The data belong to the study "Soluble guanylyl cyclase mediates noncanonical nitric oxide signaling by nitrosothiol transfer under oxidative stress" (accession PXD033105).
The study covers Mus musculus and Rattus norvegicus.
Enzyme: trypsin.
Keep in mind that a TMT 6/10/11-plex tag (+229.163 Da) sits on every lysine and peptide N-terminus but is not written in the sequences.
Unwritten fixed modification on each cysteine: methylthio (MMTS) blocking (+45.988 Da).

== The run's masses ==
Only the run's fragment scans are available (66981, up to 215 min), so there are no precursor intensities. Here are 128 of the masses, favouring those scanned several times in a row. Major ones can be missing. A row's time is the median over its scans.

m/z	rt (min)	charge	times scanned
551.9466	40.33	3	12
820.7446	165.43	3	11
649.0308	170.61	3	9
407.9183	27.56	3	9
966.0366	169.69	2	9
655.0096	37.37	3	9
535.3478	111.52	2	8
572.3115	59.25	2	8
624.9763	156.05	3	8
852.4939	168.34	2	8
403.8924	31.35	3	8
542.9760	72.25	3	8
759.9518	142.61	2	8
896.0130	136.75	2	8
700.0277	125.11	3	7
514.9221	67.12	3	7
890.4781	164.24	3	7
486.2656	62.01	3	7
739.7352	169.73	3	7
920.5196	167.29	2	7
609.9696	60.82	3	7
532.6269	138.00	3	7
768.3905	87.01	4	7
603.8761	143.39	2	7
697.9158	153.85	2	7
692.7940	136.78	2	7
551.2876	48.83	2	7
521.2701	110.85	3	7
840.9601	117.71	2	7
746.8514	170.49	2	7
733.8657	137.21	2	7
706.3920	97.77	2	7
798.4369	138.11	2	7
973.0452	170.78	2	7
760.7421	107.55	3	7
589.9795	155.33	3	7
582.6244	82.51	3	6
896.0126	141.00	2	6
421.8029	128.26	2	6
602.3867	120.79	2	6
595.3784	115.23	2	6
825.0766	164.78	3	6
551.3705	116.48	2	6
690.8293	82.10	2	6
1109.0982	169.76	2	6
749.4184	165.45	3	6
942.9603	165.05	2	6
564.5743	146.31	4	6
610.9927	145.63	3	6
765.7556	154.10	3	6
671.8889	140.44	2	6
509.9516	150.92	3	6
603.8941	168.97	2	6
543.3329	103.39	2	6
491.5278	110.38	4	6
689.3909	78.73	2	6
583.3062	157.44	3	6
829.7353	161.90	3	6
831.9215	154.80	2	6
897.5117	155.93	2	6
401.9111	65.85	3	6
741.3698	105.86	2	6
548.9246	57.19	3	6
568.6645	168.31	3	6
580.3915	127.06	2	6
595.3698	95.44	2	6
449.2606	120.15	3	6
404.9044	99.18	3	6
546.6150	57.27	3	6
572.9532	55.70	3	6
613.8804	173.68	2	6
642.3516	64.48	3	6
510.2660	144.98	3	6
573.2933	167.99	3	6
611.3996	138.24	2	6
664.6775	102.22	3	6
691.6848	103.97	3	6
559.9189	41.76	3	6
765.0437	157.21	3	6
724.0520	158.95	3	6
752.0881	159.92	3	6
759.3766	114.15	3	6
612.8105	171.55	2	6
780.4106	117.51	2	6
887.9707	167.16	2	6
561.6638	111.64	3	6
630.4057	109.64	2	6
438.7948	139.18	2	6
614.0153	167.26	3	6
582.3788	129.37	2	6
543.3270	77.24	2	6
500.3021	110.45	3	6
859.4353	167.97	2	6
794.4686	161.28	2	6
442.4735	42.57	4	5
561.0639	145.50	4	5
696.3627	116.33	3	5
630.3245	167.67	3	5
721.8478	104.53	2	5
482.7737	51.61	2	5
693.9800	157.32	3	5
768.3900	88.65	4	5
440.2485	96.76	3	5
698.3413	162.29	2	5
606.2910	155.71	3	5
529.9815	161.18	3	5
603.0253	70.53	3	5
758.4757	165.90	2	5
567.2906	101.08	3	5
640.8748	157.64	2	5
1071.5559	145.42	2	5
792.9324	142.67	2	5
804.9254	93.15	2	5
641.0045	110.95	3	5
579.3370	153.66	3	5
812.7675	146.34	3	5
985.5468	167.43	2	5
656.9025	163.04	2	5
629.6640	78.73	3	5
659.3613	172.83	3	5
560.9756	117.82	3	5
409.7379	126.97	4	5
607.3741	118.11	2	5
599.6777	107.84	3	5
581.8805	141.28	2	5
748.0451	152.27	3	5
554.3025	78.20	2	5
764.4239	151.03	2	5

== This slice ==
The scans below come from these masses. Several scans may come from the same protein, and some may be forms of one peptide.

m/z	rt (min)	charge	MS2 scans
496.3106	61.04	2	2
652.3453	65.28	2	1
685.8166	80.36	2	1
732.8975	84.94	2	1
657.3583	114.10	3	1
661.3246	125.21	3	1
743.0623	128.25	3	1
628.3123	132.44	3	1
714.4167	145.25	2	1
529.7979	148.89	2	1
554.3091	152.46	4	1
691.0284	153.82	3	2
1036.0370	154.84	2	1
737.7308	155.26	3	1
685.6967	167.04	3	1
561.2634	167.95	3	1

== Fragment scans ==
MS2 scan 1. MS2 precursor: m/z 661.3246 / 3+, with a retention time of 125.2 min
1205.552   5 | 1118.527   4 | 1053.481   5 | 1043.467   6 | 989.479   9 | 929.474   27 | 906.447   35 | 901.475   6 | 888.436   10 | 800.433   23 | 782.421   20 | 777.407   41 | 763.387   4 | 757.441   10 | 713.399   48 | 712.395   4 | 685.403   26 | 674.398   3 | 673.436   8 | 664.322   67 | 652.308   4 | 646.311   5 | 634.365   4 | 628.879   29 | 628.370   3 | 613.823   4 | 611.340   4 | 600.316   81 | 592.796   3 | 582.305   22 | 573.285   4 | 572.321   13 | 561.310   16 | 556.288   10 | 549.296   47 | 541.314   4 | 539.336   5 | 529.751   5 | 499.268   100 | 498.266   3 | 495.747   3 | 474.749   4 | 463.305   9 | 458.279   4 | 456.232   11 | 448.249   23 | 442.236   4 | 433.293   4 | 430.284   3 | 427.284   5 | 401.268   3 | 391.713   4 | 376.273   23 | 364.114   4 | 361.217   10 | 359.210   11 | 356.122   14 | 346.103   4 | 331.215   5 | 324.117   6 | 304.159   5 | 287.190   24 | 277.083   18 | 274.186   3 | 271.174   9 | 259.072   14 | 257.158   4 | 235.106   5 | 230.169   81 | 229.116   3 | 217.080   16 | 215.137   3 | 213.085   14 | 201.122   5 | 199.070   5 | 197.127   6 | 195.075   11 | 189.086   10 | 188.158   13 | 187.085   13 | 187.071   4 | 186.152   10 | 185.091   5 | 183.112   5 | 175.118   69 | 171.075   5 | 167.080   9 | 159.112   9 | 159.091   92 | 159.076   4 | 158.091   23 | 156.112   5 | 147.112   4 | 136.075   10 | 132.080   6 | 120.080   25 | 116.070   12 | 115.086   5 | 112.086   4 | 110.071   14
Interpreted peaks: 175.12 [y1], 274.19 [y2], 361.22 [y3], 448.25 [y4], 549.30 [y5], 664.32 [y6], 777.41 [y7], 906.45 [y8], 1053.48 [y9], 287.19 [b1], 499.27 [b3], 600.32 [b4], 713.40 [b5], 800.43 [b6], 929.47 [b7], 1205.55 [b9], 158.09 [y1-NH3], 257.16 [y2-NH3], 646.31 [y6-H2O], 888.44 [y8-H2O], 989.48 [y9-CH4SO], 1118.53 [y10-CH4SO], 582.31 [b4-H2O], 782.42 [b6-H2O], 572.32 [a4], 685.40 [a5], 901.48 [a7], 171.08 [TS-H2O internal], 183.11 [LS-H2O internal], 185.09 [PD-CO internal], 189.09 [TS internal], 197.13 [TL-H2O internal], 199.07 [DT-H2O internal], 201.12 [LS internal], 213.09 [PD internal], 215.14 [TL internal], 217.08 [DT internal], 229.12 [LD internal], 259.07 [EM(ox)-H2O internal], 277.08 [EM(ox) internal], 346.10 [SEM(ox)-H2O internal], 364.11 [SEM(ox) internal], 112.09 [imm. R-NH3], 230.17 [intact tag]
Match: GPDTLSEM(ox)ELDTSSVR - secure, 99%
Protein: Amyloid-beta A4 precursor protein-binding family A member 3 (Apba3, O70248, Rattus norvegicus)

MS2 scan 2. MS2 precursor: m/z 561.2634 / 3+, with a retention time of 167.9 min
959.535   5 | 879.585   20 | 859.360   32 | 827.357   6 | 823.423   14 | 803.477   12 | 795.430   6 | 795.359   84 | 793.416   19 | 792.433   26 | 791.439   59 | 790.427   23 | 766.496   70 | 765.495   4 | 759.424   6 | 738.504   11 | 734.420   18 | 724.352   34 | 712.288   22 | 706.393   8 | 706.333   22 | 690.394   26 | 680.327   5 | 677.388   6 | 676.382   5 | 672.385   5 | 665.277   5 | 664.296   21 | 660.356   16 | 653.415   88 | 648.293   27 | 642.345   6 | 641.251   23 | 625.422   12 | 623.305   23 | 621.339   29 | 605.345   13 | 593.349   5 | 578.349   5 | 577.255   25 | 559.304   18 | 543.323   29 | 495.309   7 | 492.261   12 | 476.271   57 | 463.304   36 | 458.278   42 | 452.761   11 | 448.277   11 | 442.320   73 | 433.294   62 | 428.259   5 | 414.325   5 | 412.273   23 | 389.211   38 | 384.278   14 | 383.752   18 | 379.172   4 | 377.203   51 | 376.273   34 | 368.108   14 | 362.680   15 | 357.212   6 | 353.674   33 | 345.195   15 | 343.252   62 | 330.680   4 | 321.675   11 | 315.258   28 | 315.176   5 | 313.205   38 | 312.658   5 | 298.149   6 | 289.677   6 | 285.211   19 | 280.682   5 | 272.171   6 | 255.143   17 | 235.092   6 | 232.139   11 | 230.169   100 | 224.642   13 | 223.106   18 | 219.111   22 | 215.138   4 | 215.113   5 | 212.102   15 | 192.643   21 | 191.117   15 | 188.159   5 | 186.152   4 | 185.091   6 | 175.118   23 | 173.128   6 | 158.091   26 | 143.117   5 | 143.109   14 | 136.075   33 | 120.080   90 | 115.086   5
Interpreted peaks: 175.12 [y1], 232.14 [y2], 379.17 [y3], 641.25 [y5], 712.29 [y6], 859.36 [y7], 492.26 [b2], 623.31 [b3], 724.35 [b4], 823.42 [b5], 158.09 [y1-NH3], 215.11 [y2-NH3], 315.18 [y3-CH4SO], 428.26 [y4-CH4SO], 577.26 [y5-CH4SO], 648.29 [y6-CH4SO], 795.36 [y7-CH4SO], 795.43 [a5], 120.08 [imm. F], 230.17 [intact tag]
Match: M(diox)VMTVFACLM(ox)GR - uncertain, 45%; alternatively MVM(diox)TVFACLM(ox)GR - outside chance, 30%; alternatively something else - outside chance, 25%
Protein: Plastin-3 (Pls3, Q63598, Rattus norvegicus), if the peptide is right

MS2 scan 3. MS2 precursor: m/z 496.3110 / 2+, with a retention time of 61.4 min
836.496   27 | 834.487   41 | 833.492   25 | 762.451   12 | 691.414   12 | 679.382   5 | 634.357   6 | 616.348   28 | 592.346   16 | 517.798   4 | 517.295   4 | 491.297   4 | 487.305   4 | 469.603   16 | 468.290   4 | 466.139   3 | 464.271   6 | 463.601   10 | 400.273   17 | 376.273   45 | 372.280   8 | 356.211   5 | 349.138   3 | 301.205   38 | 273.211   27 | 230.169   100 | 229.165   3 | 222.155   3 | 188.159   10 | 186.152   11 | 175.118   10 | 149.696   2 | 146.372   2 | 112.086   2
Interpreted peaks: no assignments
Match: unidentified

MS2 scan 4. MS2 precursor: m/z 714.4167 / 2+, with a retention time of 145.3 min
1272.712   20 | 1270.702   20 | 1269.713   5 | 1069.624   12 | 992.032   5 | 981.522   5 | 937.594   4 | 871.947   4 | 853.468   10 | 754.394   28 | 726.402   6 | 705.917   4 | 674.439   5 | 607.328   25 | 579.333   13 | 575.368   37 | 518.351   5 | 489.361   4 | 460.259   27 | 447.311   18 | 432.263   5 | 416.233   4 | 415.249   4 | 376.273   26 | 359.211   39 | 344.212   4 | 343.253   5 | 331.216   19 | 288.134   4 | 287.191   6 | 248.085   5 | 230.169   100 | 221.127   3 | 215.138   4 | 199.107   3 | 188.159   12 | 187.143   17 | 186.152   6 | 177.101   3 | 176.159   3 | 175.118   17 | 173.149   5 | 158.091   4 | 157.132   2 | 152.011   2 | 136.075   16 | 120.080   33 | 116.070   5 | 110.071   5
Interpreted peaks: 376.27 [y1], 447.31 [y2], 518.35 [y3], 575.37 [y4], 674.44 [y5], 1069.62 [y8], 359.21 [b1], 460.26 [b2], 607.33 [b3], 754.39 [b4], 853.47 [b5], 981.52 [b7], 331.22 [a1], 432.26 [a2], 579.33 [a3], 726.40 [a4], 120.08 [imm. F], 230.17 [intact tag]
Match: ETFFVGAAK - secure, 99%
Protein: Fas apoptotic inhibitory molecule 1 (Faim, Q8R5H8, Rattus norvegicus)

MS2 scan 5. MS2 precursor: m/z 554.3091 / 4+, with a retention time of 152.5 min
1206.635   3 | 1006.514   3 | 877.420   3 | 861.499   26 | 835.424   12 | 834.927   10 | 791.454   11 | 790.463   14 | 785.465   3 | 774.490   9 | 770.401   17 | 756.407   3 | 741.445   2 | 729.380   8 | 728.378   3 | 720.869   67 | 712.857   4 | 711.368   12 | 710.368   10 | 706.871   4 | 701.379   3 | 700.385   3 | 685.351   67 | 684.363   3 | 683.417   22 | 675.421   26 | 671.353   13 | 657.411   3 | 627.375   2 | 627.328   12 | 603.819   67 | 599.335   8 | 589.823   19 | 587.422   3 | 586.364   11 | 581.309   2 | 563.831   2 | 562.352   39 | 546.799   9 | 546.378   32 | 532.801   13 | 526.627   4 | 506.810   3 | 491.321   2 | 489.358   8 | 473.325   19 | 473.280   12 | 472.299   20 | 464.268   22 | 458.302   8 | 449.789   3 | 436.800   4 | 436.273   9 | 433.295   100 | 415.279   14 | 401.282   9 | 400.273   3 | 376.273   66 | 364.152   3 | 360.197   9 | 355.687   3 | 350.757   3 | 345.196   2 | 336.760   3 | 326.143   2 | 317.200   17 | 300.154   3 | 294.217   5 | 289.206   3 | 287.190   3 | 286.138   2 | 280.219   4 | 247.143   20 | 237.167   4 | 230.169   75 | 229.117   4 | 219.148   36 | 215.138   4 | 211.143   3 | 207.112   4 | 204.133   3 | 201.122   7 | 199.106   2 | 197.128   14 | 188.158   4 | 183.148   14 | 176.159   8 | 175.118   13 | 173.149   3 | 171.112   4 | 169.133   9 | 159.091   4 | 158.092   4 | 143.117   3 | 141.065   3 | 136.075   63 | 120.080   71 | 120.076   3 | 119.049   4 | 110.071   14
Interpreted peaks: 376.27 [y1], 433.30 [y2], 546.38 [y3], 675.42 [y4], 774.49 [y5], 587.42 [b1], 294.22 [b1++], 350.76 [b2++], 415.28 [b3++], 472.30 [b4++], 546.80 [b5++], 1206.64 [b6], 603.82 [b6++], 685.35 [b7++], 720.87 [b8++], 770.40 [b9++], 834.93 [b10++], 657.41 [y4-H2O], 143.12 [AV-CO internal], 171.11 [AV internal], 201.12 [VE-CO internal], 229.12 [VE internal], 300.15 [AVE internal], 136.08 [imm. Y], 230.17 [intact tag], 835.42 [b10++ M+1]
Match: KLENCNYAVELGK - probable, 85%; alternatively KIENCNYAVELGK - outside chance, 15%
Protein: Plastin-3 (Pls3, Q63598, Rattus norvegicus) (or a close relative)
Probable co-eluting peptide: SFYTM(ox)TPLLGQR, charge 3, m/z 553.63; its peaks: 175.12 [y1], 360.20 [y3], 464.27 [b2], 473.28 [y4], 586.36 [y5], 627.33 [b3], 683.42 [y6], 728.38 [b4]

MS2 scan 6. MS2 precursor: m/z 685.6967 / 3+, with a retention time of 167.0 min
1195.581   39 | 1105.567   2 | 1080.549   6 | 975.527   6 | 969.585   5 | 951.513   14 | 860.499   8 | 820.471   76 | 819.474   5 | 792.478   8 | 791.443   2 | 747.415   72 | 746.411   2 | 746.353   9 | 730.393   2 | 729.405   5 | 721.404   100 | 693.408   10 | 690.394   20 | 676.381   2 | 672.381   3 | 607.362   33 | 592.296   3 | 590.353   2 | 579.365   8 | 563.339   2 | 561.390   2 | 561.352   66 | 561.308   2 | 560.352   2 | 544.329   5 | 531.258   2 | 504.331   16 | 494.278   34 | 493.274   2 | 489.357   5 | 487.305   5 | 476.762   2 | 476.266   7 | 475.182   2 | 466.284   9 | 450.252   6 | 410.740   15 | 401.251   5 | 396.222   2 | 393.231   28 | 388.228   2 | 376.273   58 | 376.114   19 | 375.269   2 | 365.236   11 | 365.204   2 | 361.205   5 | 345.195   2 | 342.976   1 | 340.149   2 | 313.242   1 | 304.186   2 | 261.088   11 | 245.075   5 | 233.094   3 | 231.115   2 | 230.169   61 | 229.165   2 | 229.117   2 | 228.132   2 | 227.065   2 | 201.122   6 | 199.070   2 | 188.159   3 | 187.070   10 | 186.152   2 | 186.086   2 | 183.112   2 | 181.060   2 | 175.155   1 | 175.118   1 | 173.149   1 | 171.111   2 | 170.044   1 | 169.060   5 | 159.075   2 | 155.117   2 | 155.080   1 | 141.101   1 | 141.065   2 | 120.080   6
Interpreted peaks: 376.27 [y1], 504.33 [y2], 561.35 [y3], 690.39 [y4], 747.42 [y5], 860.50 [y6], 975.53 [y7], 393.23 [b1], 494.28 [b2], 607.36 [b3], 721.40 [b4], 820.47 [b5], 951.51 [b6], 1080.55 [b7], 1195.58 [b8], 487.31 [y2-NH3], 544.33 [y3-NH3], 672.38 [y4-H2O], 729.41 [y5-H2O], 730.39 [y5-NH3], 365.20 [y5-H2O++], 476.27 [b2-H2O], 365.24 [a1], 466.28 [a2], 579.37 [a3], 693.41 [a4], 792.48 [a5], 159.08 [GE-CO internal], 169.06 [GE-H2O internal], 171.11 [LG internal], 186.09 [GQ internal], 187.07 [GE internal], 201.12 [DL-CO internal], 227.07 [ED-H2O internal], 228.13 [LN internal], 229.12 [DL internal], 231.12 [VM internal], 233.09 [ME-CO internal], 245.08 [ED internal], 261.09 [ME internal], 376.11 [MED internal], 475.18 [VMED internal], 230.17 [intact tag]
Match: YTLNVMEDLGEGQK - secure, 99%
Protein: Plastin-3 (Pls3, Q63598, Rattus norvegicus)

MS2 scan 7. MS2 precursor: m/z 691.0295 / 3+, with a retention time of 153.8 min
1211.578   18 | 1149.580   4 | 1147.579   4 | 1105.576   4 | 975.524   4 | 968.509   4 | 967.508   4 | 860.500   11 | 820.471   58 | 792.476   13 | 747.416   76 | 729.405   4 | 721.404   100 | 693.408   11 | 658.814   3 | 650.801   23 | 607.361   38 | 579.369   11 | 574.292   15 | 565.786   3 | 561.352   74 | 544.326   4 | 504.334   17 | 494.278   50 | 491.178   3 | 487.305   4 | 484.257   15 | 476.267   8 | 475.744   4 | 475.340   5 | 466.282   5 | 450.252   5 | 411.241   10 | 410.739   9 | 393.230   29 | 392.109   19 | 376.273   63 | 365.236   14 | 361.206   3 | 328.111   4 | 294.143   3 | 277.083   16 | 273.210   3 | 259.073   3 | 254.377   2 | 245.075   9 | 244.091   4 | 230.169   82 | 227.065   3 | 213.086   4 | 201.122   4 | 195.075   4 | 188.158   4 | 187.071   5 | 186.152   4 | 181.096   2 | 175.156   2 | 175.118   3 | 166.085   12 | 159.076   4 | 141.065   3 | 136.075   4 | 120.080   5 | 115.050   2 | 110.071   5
Against scan 6, the neutral mass is about 16.00 Da heavier. The peaks in common include that scan's b4, b5, y1, y2, y3, y5, y6 and y7. Shifted by that mass: that scan's b6 to 967.51, b8 to 1211.58.
Interpreted peaks: 376.27 [y1], 504.33 [y2], 561.35 [y3], 747.42 [y5], 860.50 [y6], 975.52 [y7], 393.23 [b1], 494.28 [b2], 607.36 [b3], 721.40 [b4], 820.47 [b5], 967.51 [b6], 1211.58 [b8], 487.31 [y2-NH3], 544.33 [y3-NH3], 729.41 [y5-H2O], 476.27 [b2-H2O], 1147.58 [b8-CH4SO], 365.24 [a1], 466.28 [a2], 579.37 [a3], 693.41 [a4], 792.48 [a5], 159.08 [GE-CO internal], 187.07 [GE internal], 227.07 [ED-H2O internal], 244.09 [GEG internal], 245.08 [ED internal], 259.07 [M(ox)E-H2O internal], 277.08 [M(ox)E internal], 392.11 [M(ox)ED internal], 491.18 [VM(ox)ED internal], 136.08 [imm. Y], 230.17 [intact tag], 968.51 [b6 M+1]
Match: YTLNVM(ox)EDLGEGQK - secure, 99%
Protein: Plastin-3 (Pls3, Q63598, Rattus norvegicus)

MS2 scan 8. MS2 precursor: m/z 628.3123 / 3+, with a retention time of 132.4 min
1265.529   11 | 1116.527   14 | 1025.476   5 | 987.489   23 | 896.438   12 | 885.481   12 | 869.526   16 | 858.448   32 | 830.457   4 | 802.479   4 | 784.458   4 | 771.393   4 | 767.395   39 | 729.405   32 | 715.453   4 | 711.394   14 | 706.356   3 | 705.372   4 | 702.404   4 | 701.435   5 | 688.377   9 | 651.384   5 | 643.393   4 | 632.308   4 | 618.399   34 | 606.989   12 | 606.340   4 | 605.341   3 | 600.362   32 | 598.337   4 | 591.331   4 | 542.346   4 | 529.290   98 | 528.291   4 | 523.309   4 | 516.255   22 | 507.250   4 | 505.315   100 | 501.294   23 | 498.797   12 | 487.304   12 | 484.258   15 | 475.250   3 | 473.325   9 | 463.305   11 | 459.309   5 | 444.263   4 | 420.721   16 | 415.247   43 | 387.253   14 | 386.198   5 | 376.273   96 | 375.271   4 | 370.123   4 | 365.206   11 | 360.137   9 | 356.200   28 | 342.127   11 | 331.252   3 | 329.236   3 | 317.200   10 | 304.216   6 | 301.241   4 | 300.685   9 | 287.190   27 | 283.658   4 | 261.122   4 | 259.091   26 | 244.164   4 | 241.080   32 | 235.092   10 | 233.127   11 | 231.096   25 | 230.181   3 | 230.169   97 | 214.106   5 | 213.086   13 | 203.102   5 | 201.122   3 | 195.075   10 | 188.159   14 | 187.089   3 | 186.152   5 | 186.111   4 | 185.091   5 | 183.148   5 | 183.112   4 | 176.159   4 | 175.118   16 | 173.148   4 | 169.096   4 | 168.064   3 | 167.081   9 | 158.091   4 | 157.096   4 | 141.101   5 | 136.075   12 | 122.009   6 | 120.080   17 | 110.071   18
Interpreted peaks: 376.27 [y1], 505.32 [y2], 618.40 [y3], 767.40 [y4], 896.44 [y5], 1025.48 [y6], 287.19 [b1], 415.25 [b2], 529.29 [b3], 729.41 [b5], 858.45 [b6], 987.49 [b7], 1116.53 [b8], 1265.53 [b9], 487.30 [y2-H2O], 711.39 [b5-H2O], 387.25 [a2], 501.29 [a3], 830.46 [a6], 183.11 [VT-H2O internal], 201.12 [VT internal], 203.10 [TE-CO internal], 213.09 [TE-H2O internal], 231.10 [TE internal], 241.08 [EE-H2O internal], 259.09 [EE internal], 342.13 [TEE-H2O internal], 360.14 [TEE internal], 230.17 [intact tag]
Match: GQNVTEEECLEK - secure, 99%
Protein: Glycolipid transfer protein (GLTP, B0BNM9, Rattus norvegicus)

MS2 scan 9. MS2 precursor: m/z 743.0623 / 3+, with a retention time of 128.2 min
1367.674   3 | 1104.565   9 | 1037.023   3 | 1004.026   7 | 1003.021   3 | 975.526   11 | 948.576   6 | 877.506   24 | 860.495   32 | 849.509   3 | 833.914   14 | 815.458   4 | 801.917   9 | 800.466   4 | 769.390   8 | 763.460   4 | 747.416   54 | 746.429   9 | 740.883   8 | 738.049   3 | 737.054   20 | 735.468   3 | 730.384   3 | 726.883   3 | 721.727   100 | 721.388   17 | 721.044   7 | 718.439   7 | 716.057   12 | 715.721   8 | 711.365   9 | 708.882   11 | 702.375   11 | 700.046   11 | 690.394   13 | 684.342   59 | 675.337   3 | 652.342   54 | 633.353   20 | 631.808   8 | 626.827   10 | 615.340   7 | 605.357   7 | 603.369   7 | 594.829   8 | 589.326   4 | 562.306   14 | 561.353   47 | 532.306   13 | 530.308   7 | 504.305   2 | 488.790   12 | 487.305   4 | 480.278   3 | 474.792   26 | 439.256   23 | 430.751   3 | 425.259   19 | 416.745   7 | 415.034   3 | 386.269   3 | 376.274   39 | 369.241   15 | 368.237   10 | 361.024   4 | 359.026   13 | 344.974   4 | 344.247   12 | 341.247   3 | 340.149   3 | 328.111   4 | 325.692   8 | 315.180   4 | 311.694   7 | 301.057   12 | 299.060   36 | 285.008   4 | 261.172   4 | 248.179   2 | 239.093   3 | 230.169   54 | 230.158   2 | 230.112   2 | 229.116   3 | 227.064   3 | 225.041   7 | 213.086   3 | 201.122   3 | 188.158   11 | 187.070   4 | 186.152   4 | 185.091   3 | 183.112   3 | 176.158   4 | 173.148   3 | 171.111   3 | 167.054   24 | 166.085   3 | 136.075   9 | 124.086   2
Compared with scan 7, this peptide measures about 156.10 Da heavier. Shared peaks include that scan's y1, y3, y5, y6 and y7. Moved by the same mass: scan 7's b3 to 763.46 (b4 here), b4 to 877.51 (b5 here), b8 to 1367.67 (b9 here).
Interpreted peaks: 376.27 [y1], 561.35 [y3], 690.39 [y4], 747.42 [y5], 860.50 [y6], 430.75 [y6++], 975.53 [y7], 1104.57 [y8], 386.27 [b1], 325.69 [b3++], 763.46 [b4], 877.51 [b5], 439.26 [b5++], 488.79 [b6++], 562.31 [b7++], 626.83 [b8++], 1367.67 [b9], 684.34 [b9++], 740.88 [b10++], 769.39 [b11++], 833.91 [b12++], 487.31 [y2-NH3], 730.38 [y5-NH3], 532.31 [b2-NH3], 633.35 [b3-NH3], 746.43 [b4-NH3], 480.28 [b6-NH3++], 675.34 [b9-H2O++], 735.47 [a4], 849.51 [a5], 721.73 [precursor-CH4SO+++], 737.05 [precursor-H2O+++], 171.11 [LG internal], 187.07 [GE internal], 201.12 [DL-CO internal], 229.12 [DL internal], 136.08 [imm. Y], 230.17 [intact tag]
Match: RYTLNVM(ox)EDLGEGQK - secure, 99%
Protein: Plastin-3 (Pls3, Q63598, Rattus norvegicus)

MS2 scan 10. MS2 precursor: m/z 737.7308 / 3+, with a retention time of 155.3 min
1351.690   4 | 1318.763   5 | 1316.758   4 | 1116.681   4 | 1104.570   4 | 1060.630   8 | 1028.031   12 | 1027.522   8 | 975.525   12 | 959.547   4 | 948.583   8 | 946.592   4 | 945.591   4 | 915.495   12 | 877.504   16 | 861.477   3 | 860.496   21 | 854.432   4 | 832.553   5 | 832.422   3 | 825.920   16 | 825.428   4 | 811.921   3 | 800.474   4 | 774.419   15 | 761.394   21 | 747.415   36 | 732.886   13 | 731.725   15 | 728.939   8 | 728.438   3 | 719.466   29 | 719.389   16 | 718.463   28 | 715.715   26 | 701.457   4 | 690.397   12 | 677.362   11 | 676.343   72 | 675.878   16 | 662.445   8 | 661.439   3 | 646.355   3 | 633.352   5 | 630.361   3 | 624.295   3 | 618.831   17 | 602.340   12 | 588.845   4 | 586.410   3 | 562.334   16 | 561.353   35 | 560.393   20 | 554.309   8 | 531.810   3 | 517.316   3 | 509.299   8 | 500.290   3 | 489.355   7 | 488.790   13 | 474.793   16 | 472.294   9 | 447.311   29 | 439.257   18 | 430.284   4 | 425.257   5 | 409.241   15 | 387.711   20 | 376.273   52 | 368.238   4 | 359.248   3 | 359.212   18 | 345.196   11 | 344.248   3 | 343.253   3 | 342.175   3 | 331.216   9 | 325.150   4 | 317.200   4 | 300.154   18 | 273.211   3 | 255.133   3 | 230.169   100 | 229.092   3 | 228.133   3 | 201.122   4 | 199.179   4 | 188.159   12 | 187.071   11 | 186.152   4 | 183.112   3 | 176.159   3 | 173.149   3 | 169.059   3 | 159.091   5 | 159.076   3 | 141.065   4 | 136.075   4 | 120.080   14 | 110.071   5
Against scan 9, this peptide measures about 15.99 Da lighter. Recurring here: scan 9's b6++, y1, y3, y4, y5, y6, y7 and y8. Moved by the same mass, divided by the ion's charge: that scan's b7++ to 554.31, b8++ to 618.83, b9 to 1351.69, b9++ to 676.34, b10++ to 732.89.
Interpreted peaks: 376.27 [y1], 561.35 [y3], 690.40 [y4], 747.42 [y5], 860.50 [y6], 975.53 [y7], 1104.57 [y8], 877.50 [b5], 439.26 [b5++], 488.79 [b6++], 554.31 [b7++], 618.83 [b8++], 1351.69 [b9], 676.34 [b9++], 732.89 [b10++], 761.39 [b11++], 825.92 [b12++], 854.43 [b13++], 359.25 [y1-NH3], 633.35 [b3-NH3], 959.55 [b6-NH3], 731.73 [precursor-H2O+++], 300.15 [LGE internal], 136.08 [imm. Y], 230.17 [intact tag]
Match: RYTLNVMEDLGEGQK - secure, 99%
Protein: Plastin-3 (Pls3, Q63598, Rattus norvegicus)

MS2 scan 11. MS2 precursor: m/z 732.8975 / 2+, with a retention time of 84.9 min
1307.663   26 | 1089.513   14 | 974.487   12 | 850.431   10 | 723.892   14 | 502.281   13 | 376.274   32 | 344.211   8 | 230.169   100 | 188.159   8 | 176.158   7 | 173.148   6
Interpreted peaks: 376.27 [y1], 850.43 [y5], 502.28 [b3], 974.49 [b7], 1089.51 [b8], 723.89 [precursor-H2O++], 230.17 [intact tag]
Match: TGNLTEEDK - secure, 99%
Protein: Plastin-3 (Pls3, Q63598, Rattus norvegicus)

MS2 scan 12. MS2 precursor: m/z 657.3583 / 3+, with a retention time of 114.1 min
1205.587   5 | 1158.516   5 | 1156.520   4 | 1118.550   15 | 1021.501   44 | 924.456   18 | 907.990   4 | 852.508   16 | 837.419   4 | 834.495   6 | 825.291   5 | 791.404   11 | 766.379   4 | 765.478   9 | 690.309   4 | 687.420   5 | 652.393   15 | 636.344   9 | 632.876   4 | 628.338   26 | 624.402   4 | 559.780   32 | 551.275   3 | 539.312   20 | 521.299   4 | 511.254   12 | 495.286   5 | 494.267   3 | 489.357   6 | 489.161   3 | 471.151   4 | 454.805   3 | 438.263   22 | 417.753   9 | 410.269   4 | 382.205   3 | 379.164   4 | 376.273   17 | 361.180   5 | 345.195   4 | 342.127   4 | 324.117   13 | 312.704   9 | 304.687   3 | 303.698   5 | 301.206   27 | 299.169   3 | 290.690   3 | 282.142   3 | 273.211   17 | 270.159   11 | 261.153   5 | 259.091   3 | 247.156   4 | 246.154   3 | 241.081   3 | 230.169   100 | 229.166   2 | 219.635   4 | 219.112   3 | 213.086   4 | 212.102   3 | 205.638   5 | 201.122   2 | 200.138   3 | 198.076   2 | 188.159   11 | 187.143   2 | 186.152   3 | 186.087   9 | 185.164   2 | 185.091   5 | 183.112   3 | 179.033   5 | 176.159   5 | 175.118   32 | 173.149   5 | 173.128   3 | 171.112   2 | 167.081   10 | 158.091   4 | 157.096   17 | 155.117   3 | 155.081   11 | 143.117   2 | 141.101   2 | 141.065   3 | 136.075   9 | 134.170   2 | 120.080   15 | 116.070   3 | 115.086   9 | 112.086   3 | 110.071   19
Interpreted peaks: 175.12 [y1], 246.15 [y2], 494.27 [y4], 766.38 [y7], 837.42 [y8], 924.46 [y9], 1021.50 [y10], 511.25 [y10++], 1118.55 [y11], 559.78 [y11++], 1205.59 [y12], 301.21 [b1], 438.26 [b2], 219.64 [b2++], 539.31 [b3], 270.16 [b3++], 652.39 [b4], 765.48 [b5], 852.51 [b6], 158.09 [y1-NH3], 521.30 [b3-H2O], 261.15 [b3-H2O++], 834.50 [b6-H2O], 417.75 [b6-H2O++], 273.21 [a1], 410.27 [a2], 624.40 [a4], 157.10 [SP-CO internal], 167.08 [SP-H2O internal], 173.13 [LS-CO internal], 183.11 [LS-H2O internal], 185.09 [SP internal], 186.09 [NA internal], 201.12 [LS internal], 219.11 [FA internal], 282.14 [SPP internal], 110.07 [imm. H], 112.09 [imm. R-NH3], 120.08 [imm. F], 230.17 [intact tag]
Match: AHTLLSPPSASNATFAR - secure, 99%
Protein: DNA polymerase delta subunit 2 (Pold2, Q6AXY4, Rattus norvegicus)

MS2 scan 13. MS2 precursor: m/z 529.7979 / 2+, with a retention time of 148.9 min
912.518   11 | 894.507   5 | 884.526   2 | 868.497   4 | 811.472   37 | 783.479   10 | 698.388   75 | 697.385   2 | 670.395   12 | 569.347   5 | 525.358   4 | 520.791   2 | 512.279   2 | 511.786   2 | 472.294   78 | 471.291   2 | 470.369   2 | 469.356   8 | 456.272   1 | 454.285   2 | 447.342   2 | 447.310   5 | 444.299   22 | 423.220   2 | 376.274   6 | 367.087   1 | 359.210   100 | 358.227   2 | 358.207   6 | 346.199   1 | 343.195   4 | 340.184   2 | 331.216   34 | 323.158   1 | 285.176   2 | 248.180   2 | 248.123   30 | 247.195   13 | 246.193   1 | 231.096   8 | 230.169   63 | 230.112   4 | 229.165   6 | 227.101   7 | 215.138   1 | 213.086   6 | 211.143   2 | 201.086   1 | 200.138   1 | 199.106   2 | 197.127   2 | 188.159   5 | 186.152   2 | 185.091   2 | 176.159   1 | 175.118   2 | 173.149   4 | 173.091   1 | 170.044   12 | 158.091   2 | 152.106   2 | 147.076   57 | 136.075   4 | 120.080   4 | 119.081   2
Interpreted peaks: 147.08 [y1], 248.12 [y2], 359.21 [b1], 472.29 [b2], 569.35 [b3], 698.39 [b4], 811.47 [b5], 912.52 [b6], 230.11 [y2-H2O], 231.10 [y2-NH3], 343.20 [y3-H2O], 454.29 [b2-H2O], 894.51 [b6-H2O], 331.22 [a1], 444.30 [a2], 670.40 [a4], 783.48 [a5], 884.53 [a6], 520.79 [precursor-H2O++], 197.13 [LT-H2O internal], 199.11 [PE-CO internal], 211.14 [IP internal], 215.14 [LT internal], 227.10 [PE internal], 340.18 [IPE internal], 230.17 [intact tag]
Match: EIPELTQ - secure, 99%
Protein: Fas apoptotic inhibitory molecule 1 (Faim, Q8R5H8, Rattus norvegicus)

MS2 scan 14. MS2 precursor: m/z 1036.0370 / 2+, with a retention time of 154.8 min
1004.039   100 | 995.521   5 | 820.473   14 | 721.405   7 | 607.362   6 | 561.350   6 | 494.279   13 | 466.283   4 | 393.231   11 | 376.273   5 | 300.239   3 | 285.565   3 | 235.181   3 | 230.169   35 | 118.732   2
The same neutral mass as scan 7, at another charge. Shared peaks include scan 7's b1, b2, b3, b4, b5, y1 and y3.
Interpreted peaks: 376.27 [y1], 561.35 [y3], 393.23 [b1], 494.28 [b2], 607.36 [b3], 721.41 [b4], 820.47 [b5], 466.28 [a2], 1004.04 [precursor-CH4SO++], 230.17 [intact tag]
Match: YTLNVM(ox)EDLGEGQK - secure, 99%
Protein: Plastin-3 (Pls3, Q63598, Rattus norvegicus)

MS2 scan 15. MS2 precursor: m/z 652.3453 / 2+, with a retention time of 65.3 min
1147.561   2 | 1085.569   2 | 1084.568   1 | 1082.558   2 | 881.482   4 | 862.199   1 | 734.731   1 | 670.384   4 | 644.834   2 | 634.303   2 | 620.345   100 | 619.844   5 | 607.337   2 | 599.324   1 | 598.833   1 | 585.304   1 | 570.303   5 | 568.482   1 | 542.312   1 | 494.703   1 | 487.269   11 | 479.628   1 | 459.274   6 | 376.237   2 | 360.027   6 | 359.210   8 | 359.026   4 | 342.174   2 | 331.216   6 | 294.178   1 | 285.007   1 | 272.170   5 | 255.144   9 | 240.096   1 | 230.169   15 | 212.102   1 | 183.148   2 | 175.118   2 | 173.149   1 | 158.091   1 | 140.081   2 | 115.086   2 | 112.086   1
Interpreted peaks: 175.12 [y1], 272.17 [y2], 670.38 [y6], 359.21 [b1], 487.27 [b2], 634.30 [b3], 158.09 [y1-NH3], 255.14 [y2-NH3], 342.17 [y3-NH3], 881.48 [y8-CH4SO], 570.30 [b3-CH4SO], 331.22 [a1], 459.27 [a2], 620.35 [precursor-CH4SO++], 112.09 [imm. R-NH3], 230.17 [intact tag]
Match: EQM(ox)PLTSPR - secure, 99%
Protein: cGMP-specific 3',5'-cyclic phosphodiesterase (Pde5a, O54735, Rattus norvegicus)

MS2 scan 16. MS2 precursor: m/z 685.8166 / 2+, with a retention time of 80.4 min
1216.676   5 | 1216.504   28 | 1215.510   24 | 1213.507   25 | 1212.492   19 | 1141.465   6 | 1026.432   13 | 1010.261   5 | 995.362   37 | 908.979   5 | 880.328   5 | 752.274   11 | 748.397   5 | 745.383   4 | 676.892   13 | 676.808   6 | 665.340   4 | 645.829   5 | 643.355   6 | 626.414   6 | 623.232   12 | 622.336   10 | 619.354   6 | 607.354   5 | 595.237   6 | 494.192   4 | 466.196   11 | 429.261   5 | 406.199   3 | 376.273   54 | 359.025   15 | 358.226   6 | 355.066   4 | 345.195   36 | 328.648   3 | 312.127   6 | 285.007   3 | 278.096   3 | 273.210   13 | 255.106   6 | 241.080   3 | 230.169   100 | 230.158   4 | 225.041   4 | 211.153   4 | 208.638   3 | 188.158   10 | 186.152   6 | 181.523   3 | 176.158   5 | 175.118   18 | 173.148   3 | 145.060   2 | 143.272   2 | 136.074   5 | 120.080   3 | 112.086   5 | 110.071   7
Interpreted peaks: 376.27 [y1], 619.35 [y3], 748.40 [y4], 1026.43 [y6], 345.20 [b1], 494.19 [b2], 623.23 [b3], 752.27 [b4], 880.33 [b5], 995.36 [b6], 466.20 [a2], 595.24 [a3], 676.81 [precursor-H2O++], 230.17 [intact tag]
Match: DCEEQDK - secure, 99%
Protein: DNA polymerase epsilon subunit 3 (Pole3, Q642A5, Rattus norvegicus)

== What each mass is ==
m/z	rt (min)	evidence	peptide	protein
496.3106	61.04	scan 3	no label	-
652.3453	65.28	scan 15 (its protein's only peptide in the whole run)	EQM(ox)PLTSPR	Pde5a (rests on one peptide)
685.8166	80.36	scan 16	DCEEQDK	Pole3
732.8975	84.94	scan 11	TGNLTEEDK	Pls3
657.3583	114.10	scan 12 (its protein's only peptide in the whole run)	AHTLLSPPSASNATFAR	Pold2 (rests on one peptide)
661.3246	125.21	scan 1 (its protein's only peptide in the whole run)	GPDTLSEM(ox)ELDTSSVR	Apba3 (rests on one peptide)
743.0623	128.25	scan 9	RYTLNVM(ox)EDLGEGQK	Pls3
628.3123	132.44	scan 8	GQNVTEEECLEK	GLTP
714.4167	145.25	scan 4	ETFFVGAAK	Faim
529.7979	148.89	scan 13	EIPELTQ	Faim
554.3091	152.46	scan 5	KLENCNYAVELGK	Pls3 (or a close relative)
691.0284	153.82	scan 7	YTLNVM(ox)EDLGEGQK	Pls3
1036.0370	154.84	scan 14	YTLNVM(ox)EDLGEGQK	Pls3
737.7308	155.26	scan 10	RYTLNVMEDLGEGQK	Pls3
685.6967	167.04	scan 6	YTLNVMEDLGEGQK	Pls3
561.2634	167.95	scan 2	M(diox)VMTVFACLM(ox)GR (only a guess)	Pls3, if the peptide is right

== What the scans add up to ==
- Scans 4 and 13: 2 peptides of Fas apoptotic inhibitory molecule 1 (Faim, Q8R5H8, Rattus norvegicus). These scans cover residues 74-82 and 195-201 of its 201 residues.
- Scans 5, 6, 7, 9, 10, 11 and 14: 4 peptides of Plastin-3 (Pls3, Q63598, Rattus norvegicus). These scans cover residues 459-471, 504-518 and 574-582 of its 630 residues. 1 of the peptides could also come from a close relative. Scan 2 may belong here too.